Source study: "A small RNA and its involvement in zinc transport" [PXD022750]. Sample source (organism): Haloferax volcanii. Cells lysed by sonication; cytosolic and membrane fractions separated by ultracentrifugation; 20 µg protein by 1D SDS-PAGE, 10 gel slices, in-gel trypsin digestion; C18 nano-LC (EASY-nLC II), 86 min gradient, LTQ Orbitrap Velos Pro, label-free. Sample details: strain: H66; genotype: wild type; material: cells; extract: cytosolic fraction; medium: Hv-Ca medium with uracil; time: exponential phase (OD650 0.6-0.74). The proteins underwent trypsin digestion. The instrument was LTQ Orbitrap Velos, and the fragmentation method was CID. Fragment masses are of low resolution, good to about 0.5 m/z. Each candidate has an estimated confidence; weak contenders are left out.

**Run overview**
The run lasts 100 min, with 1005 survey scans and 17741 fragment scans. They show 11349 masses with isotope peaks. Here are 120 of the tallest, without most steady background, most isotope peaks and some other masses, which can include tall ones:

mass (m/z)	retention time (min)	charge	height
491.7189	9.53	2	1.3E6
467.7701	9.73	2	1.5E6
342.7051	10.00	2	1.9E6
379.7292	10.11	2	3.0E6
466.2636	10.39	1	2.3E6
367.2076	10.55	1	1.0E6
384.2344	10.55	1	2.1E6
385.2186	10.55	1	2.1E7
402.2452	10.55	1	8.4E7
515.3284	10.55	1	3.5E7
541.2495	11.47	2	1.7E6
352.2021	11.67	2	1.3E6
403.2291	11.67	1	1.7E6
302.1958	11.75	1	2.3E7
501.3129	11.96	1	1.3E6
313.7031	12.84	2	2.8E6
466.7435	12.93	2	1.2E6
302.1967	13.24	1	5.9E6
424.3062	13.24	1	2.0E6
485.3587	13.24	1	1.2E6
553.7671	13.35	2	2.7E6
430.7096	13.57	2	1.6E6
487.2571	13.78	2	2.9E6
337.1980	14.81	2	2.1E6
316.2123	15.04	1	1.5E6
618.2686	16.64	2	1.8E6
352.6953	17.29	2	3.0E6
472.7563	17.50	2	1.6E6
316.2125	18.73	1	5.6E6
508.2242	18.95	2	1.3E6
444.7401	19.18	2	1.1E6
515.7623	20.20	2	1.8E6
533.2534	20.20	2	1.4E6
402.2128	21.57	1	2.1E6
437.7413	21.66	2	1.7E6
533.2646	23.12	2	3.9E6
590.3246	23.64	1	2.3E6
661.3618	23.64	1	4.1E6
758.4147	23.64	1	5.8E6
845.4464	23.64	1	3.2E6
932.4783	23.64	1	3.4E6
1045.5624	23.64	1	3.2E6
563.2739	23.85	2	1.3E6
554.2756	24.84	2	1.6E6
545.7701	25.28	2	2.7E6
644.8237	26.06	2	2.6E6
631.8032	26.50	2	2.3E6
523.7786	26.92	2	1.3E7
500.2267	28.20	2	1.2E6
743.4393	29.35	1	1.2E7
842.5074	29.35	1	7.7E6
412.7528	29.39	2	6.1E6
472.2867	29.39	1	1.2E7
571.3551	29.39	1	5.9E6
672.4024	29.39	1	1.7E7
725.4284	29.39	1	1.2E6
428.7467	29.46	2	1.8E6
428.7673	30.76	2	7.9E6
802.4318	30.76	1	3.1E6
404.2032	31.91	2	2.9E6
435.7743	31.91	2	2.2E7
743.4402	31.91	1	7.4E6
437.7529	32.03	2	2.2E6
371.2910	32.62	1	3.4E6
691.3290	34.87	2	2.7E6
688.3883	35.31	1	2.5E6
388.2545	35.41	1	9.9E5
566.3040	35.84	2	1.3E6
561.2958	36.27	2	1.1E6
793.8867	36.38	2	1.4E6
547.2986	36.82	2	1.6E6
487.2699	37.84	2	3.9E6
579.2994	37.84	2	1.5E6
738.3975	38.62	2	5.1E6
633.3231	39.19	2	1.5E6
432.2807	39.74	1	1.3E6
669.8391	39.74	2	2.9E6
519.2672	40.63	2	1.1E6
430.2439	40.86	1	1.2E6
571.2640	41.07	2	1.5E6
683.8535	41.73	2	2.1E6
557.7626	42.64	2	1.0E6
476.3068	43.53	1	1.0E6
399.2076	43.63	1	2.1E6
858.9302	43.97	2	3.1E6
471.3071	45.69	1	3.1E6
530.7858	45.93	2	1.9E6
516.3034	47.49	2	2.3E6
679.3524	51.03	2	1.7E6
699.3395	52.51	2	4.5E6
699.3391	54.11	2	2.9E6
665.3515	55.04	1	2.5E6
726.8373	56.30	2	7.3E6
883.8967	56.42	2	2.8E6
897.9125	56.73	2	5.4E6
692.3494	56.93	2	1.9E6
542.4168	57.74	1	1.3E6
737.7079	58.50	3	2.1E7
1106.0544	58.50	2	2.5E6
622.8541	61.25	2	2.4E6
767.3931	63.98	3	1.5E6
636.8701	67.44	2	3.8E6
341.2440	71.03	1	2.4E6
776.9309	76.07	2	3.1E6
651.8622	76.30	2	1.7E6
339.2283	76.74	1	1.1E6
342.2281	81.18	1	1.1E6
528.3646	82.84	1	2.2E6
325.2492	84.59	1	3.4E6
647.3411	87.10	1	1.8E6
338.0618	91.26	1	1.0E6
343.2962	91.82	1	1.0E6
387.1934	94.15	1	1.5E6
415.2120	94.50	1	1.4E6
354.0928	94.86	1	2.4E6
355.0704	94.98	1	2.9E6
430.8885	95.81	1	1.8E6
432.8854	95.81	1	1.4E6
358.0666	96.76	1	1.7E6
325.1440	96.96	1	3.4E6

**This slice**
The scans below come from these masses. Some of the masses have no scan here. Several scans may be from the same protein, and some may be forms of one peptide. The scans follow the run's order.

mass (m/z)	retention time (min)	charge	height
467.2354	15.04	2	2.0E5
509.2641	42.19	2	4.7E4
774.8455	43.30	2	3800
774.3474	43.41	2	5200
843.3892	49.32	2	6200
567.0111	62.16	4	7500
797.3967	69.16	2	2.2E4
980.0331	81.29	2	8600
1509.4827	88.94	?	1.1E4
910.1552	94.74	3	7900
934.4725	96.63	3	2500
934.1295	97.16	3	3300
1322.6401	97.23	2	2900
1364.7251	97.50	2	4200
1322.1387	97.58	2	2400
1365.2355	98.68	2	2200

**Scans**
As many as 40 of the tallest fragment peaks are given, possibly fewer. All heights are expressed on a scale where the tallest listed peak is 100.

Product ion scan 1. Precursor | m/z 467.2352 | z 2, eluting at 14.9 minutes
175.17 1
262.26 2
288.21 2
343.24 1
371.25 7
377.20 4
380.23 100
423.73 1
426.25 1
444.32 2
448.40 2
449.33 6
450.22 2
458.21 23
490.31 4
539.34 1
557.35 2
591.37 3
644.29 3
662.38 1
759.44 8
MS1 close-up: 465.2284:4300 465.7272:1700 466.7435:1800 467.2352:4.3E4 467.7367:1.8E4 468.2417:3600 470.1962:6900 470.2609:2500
Marked peaks:
175.17,y1 +R
377.20,y3 +DS
490.31,y4 +L
591.37,y5 +T
343.24,b3 +LND
557.35,b5 +TL
759.44,b7 +DS
426.25,b4-H2O
539.34,b5-H2O
644.29,a6
458.21,prec-H2O++
Interpretation: LNDTLDSR
How sure: high

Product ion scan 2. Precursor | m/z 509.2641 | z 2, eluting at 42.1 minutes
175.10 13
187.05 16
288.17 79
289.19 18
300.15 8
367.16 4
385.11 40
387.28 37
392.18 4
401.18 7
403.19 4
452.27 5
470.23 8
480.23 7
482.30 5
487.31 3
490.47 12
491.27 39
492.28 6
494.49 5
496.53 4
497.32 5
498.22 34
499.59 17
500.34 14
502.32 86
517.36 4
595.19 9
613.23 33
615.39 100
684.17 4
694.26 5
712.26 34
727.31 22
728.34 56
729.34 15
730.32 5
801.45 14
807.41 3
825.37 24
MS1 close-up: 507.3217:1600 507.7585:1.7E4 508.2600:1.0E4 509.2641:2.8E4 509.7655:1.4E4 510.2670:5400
Marked peaks:
175.10,y1 +R
288.17,y2 +L
387.28,y3 +V
502.32,y4 +D
615.39,y5 +L
801.45,y7 +GE
401.18,y7++
403.19,b4
730.32,b7 +LDV
727.31,y6-NH3
392.18,y7-H2O++
385.11,b4-H2O
498.22,b5-H2O
613.23,b6-H2O
712.26,b7-H2O
825.37,b8-H2O
500.34,prec-H2O++
Interpretation: ESGELDVLR
How sure: high

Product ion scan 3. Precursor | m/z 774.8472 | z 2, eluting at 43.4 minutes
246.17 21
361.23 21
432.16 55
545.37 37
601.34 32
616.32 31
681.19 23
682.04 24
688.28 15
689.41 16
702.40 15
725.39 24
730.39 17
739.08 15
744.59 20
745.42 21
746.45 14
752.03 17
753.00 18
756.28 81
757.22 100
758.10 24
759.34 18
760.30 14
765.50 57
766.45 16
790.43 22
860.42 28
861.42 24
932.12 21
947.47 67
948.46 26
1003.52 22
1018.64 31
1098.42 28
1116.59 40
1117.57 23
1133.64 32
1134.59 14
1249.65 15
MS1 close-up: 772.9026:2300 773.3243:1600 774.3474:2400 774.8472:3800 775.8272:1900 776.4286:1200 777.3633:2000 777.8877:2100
Marked peaks:
246.17,y2 +AR
361.23,y3 +D
432.16,y4 +A
545.37,y5 +I
616.32,y6 +A
745.42,y7 +E
860.42,y8 +D
947.47,y9 +S
1018.64,y10 +A
1133.64,y11 +D
739.08,y14++ +DLD
601.34,b6
688.28,b7 +S
1003.52,b10 +DEA
1116.59,b11 +I
1098.42,b11-H2O
765.50,prec-H2O++
948.46,y9 13C
1117.57,b11 13C
1134.59,y11 13C
Interpretation: ADLDDASDEAIADAR picked at isotope +1
How sure: high

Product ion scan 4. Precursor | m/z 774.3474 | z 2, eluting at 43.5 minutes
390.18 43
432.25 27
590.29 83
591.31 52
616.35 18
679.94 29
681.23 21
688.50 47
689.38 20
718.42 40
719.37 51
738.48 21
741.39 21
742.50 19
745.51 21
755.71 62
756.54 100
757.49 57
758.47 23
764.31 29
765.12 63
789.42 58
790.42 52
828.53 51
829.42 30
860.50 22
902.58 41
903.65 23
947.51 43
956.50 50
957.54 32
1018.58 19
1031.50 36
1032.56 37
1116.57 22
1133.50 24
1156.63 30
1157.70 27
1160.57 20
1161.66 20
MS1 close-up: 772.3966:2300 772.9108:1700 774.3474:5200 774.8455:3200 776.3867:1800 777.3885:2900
Marked peaks:
432.25,y4
616.35,y6 +AI
745.51,y7 +E
860.50,y8 +D
947.51,y9 +S
1018.58,y10 +A
1133.50,y11 +D
681.23,y13++ +LD
688.50,b7
1116.57,b11
765.12,prec-H2O++
689.38,b7 13C
Interpretation: ADLDDASDEAIADAR
How sure: high

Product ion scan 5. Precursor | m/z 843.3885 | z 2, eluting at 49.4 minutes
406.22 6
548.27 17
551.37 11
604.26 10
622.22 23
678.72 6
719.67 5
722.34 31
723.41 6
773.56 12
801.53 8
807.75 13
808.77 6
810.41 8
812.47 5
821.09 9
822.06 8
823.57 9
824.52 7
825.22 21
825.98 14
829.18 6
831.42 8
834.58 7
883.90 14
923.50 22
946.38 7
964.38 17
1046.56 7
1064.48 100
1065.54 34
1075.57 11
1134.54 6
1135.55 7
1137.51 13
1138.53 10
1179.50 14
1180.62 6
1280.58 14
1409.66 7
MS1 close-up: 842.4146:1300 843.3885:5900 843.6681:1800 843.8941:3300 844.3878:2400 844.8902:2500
Marked peaks:
722.34,y5
823.57,y6 +T
1064.48,y9 +PSG
1179.50,y10 +D
1280.58,y11 +T
1409.66,y12 +E
406.22,b3 +LYE
622.22,b5 +TD
964.38,b9
1046.56,y9-H2O
604.26,b5-H2O
946.38,b9-H2O
834.58,prec-H2O++
723.41,y5 13C
1065.54,y9 13C
1180.62,y10 13C
Interpretation: LYETDPSGTPYEWK
How sure: high

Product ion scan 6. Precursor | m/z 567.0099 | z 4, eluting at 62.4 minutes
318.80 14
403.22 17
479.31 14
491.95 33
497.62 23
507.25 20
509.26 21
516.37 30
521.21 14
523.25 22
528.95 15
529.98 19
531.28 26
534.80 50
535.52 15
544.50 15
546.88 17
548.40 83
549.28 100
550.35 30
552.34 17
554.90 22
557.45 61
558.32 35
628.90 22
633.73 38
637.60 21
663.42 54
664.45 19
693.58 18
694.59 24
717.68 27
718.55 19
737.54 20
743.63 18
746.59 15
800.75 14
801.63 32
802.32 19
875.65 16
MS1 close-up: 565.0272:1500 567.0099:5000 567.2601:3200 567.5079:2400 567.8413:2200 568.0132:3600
Marked peaks: none made
Interpretation: no peptide assigned

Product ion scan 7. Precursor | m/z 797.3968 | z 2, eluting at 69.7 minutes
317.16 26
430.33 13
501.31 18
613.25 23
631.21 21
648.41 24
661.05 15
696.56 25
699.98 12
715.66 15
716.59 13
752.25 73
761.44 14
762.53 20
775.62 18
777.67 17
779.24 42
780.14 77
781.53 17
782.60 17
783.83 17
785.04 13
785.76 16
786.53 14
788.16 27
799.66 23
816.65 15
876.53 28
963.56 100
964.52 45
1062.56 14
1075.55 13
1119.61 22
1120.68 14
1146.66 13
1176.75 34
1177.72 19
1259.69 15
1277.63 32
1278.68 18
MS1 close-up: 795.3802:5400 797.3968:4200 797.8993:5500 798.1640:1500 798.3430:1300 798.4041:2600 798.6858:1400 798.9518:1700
Marked peaks:
317.16,y3 +AAR
430.33,y4 +I
501.31,y5 +A
648.41,y6 +F
761.44,y7 +L
876.53,y8 +D
963.56,y9 +S
1062.56,y10 +V
1119.61,y11 +G
1176.75,y12 +G
661.05,y14++ +GS
696.56,y15++ +A
631.21,b8
1277.63,b14
613.25,b8-H2O
1075.55,b12-H2O
1259.69,b14-H2O
964.52,y9 13C
1120.68,y11 13C
1177.72,y12 13C
1278.68,b14 13C
Interpretation: SDAGSGGVSDLFAIAAR
How sure: high

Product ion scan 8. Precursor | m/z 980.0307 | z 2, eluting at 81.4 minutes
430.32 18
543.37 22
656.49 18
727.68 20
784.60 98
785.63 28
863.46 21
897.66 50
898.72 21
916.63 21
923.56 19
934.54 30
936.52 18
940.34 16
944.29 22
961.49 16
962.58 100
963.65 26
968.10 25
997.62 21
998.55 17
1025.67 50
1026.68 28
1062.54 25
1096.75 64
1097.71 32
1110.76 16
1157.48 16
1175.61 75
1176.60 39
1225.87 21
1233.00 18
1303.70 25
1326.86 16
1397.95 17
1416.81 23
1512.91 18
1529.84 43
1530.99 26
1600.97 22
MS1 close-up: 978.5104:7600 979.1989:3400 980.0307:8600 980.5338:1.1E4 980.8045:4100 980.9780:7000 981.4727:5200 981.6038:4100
Marked peaks:
430.32,y4
543.37,y5 +L
656.49,y6 +L
727.68,y7 +A
784.60,y8 +G
897.66,y9 +I
1025.67,y10 +Q
1096.75,y11 +A
1225.87,y12 +E
1326.86,y13 +T
1397.95,y14 +A
1512.91,y15 +D
863.46,b8
934.54,b9 +A
1062.54,b10 +Q
1175.61,b11 +I
1303.70,b13 +GA
1416.81,b14 +L
1529.84,b15 +L
1600.97,b16 +A
785.63,y8 13C
898.72,y9 13C
1026.68,y10 13C
1097.71,y11 13C
1176.60,b11 13C
1530.99,b15 13C
Interpretation: AVFEDATEAQIGALLAALR
How sure: high

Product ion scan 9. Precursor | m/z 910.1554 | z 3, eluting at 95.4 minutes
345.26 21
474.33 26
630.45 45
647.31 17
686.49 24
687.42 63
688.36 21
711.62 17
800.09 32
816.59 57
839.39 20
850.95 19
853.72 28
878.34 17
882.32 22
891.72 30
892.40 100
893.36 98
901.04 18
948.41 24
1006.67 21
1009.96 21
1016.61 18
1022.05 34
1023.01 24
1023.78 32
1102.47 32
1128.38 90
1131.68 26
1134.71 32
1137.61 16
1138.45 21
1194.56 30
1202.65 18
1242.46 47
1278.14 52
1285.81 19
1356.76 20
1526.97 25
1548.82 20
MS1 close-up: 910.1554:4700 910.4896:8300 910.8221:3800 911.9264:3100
Marked peaks:
345.26,y3 +VAR
474.33,y4 +E
630.45,y6 +GV
687.42,y7 +G
816.59,y8 +E
1016.61,y10 +SL
1131.68,y11 +D
1202.65,y12 +A
853.72,y17++
1009.96,y21++
1102.47,y23++ +NA
1137.61,y24++ +A
1194.56,y25++ +L
711.62,b7
1023.78,b11
1285.81,b13 +YV
1356.76,b14 +A
1526.97,b16 +GL
1128.38,b24++
1242.46,b26++ +EV
1278.14,b27++ +A
1006.67,b11-NH3
891.72,b19-H2O++
688.36,y7 13C
Interpretation: DLILANAGAAIYVAGLADSLEGGVEVAR
How sure: high

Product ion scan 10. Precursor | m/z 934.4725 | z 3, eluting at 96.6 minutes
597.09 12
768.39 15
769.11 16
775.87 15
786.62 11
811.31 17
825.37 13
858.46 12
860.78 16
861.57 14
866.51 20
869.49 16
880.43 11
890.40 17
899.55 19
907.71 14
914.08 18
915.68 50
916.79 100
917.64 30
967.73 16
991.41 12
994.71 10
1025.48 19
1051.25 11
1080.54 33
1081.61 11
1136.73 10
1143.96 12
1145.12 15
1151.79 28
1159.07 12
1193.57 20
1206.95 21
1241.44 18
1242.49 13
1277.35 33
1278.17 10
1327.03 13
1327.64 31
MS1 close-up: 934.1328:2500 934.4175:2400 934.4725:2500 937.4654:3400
Marked peaks:
866.51,y8
1080.54,y10 +DV
1151.79,y11 +A
811.31,y15++
768.39,b13++
825.37,b14++ +I
967.73,b17++ +ADV
1025.48,b18++ +D
1241.44,b22++
1327.64,b24++ +AT
1081.61,y10 13C
Interpretation: RFADIDVFDVELDIADVDDFVAATK picked at isotope +2
How sure: low

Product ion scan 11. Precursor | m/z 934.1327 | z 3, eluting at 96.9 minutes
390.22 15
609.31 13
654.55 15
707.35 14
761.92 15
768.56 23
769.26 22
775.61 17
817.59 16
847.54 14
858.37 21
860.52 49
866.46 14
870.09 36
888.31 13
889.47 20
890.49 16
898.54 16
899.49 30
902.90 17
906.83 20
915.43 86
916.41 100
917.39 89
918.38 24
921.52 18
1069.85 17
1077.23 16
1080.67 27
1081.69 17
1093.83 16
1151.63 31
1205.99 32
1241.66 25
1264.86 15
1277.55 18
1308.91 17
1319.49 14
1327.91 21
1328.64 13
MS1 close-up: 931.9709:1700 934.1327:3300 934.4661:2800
Marked peaks:
390.22,y4
866.46,y8
1080.67,y10 +DV
1151.63,y11 +A
1264.86,y12 +I
817.59,b7
654.55,b11++
768.56,b13++ +LD
860.52,b15++ +IA
1205.99,b21++
1081.69,y10 13C
Interpretation: RFADIDVFDVELDIADVDDFVAATK picked at isotope +1
How sure: fairly high

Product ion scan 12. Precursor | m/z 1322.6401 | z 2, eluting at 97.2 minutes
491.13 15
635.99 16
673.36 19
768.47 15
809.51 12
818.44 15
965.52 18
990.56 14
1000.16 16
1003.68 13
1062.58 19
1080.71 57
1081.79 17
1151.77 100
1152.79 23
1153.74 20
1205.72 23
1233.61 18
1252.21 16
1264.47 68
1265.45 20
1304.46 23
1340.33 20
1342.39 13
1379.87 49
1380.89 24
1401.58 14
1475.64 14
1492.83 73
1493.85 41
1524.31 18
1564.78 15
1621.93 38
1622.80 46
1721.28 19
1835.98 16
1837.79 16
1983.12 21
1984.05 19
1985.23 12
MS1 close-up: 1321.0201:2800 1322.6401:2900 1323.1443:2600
Marked peaks:
965.52,y9
1080.71,y10 +D
1379.87,y13 +DIA
1621.93,y15 +EL
1721.28,y16 +V
1835.98,y17 +D
1983.12,y18 +F
1062.58,y10-H2O
1151.77,y11 or b10
1264.47,y12 or b11
1492.83,y14 or b13
1081.79,y10 13C
1380.89,y13 13C
1622.80,y15 13C
1984.05,y18 13C
Interpretation: FADIDVFDVELDIADVDDFVAATK picked at isotope +1
How sure: fairly high

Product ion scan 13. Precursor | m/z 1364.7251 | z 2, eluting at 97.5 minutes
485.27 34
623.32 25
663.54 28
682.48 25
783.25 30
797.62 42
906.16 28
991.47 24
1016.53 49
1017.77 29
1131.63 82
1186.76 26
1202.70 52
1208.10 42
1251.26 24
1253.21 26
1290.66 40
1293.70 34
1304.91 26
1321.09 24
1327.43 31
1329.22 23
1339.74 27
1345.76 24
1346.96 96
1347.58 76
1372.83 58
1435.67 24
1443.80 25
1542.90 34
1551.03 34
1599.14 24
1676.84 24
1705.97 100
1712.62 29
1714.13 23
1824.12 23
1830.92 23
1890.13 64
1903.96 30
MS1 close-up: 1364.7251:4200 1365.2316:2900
The same neutral mass as scan 9, in a different charge state, but 2 min later. Recurring here: that scan's y10, y11 and y12.
Marked peaks:
1016.53,y10
1131.63,y11 +D
1202.70,y12 +A
1372.83,y14 +GL
1443.80,y15 +A
1542.90,y16 +V
1705.97,y17 +Y
1890.13,y19 +AI
1186.76,b12
623.32,b6-NH3
1339.74,b14-NH3
Interpretation: DLILANAGAAIYVAGLADSLEGGVEVAR
How sure: fairly high

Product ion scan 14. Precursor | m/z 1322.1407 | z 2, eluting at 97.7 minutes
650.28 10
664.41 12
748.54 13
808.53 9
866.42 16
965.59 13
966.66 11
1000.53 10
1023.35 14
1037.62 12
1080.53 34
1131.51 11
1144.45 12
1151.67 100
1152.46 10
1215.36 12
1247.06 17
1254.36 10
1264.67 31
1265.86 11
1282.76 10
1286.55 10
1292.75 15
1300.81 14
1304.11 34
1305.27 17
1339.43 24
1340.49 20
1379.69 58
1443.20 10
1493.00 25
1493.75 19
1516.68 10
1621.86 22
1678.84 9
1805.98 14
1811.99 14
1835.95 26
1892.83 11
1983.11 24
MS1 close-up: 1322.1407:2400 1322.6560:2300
Marked peaks:
866.42,y8
965.59,y9 +V
1080.53,y10 +D
1379.69,y13 +DIA
1621.86,y15 +EL
1835.95,y17 +DV
1983.11,y18 +F
808.53,b7
1678.84,b15
1892.83,b17 +VD
1151.67,y11 or b10
1264.67,y12 or b11
Interpretation: FADIDVFDVELDIADVDDFVAATK
How sure: fairly high

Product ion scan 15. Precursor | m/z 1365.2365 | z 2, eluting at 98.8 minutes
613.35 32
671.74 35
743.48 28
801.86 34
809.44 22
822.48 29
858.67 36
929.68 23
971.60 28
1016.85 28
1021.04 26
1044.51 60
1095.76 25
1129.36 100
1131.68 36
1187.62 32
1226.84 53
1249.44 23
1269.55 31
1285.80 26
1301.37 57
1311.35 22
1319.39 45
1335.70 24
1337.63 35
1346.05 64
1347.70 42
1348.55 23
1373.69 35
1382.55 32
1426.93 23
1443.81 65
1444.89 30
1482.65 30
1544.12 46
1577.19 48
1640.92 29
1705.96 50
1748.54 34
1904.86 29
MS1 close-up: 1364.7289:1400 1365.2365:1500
Marked peaks:
929.68,y9
1016.85,y10 +S
1131.68,y11 +D
1443.81,y15
1705.96,y17 +YV
1285.80,b13
822.48,b9-NH3
1444.89,y15 13C
Interpretation: DLILANAGAAIYVAGLADSLEGGVEVAR picked at isotope +1
How sure: low

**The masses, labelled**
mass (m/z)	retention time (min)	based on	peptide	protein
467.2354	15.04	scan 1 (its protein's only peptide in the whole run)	LNDTLDSR	Uncharacterized protein (A0A8T5C0Z5) (rests on one peptide)
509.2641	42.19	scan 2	ESGELDVLR	ABC transporter permease subunit (A0A8T5CS92)
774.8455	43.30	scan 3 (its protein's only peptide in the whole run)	ADLDDASDEAIADAR picked at isotope +1	rad50 (rests on one peptide)
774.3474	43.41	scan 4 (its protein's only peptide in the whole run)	ADLDDASDEAIADAR	rad50 (rests on one peptide)
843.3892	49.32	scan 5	LYETDPSGTPYEWK	psmA1
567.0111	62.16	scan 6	not assigned	-
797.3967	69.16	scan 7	SDAGSGGVSDLFAIAAR	ABC transporter permease subunit (A0A8T5CS92)
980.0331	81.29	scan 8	AVFEDATEAQIGALLAALR	trpD
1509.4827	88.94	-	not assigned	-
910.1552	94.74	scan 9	DLILANAGAAIYVAGLADSLEGGVEVAR	trpD
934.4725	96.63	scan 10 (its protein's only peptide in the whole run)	RFADIDVFDVELDIADVDDFVAATK picked at isotope +2 (uncertain)	NADP-dependent malic enzyme (A0A6C0V011), if the peptide is right (rests on one peptide)
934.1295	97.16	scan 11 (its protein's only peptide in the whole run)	RFADIDVFDVELDIADVDDFVAATK picked at isotope +1	NADP-dependent malic enzyme (A0A6C0V011) (rests on one peptide)
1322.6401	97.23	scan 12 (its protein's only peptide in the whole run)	FADIDVFDVELDIADVDDFVAATK picked at isotope +1	NADP-dependent malic enzyme (A0A6C0V011) (rests on one peptide)
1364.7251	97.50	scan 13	DLILANAGAAIYVAGLADSLEGGVEVAR	trpD
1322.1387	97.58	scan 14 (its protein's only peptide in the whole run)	FADIDVFDVELDIADVDDFVAATK	NADP-dependent malic enzyme (A0A6C0V011) (rests on one peptide)
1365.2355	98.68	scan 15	DLILANAGAAIYVAGLADSLEGGVEVAR picked at isotope +1 (only a guess)	trpD, if the peptide is right

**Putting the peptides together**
- Scans 2 and 7: 2 peptides of ABC transporter permease subunit (JK351_14215, A0A8T5CS92). These scans cover residues 2-18 and 86-94 of its 273 residues.
- Scans 8, 9 and 13: 2 peptides of Anthranilate phosphoribosyltransferase (trpD, P52562). These scans cover residues 25-43 and 286-313 of its 331 residues. Scan 15 may belong here too.
- Scans 11, 12 and 14: 2 peptides of NADP-dependent malic enzyme (G3A49_15405, A0A6C0V011). These scans cover residues 98-122 of its 752 residues. Scan 10 may belong here too.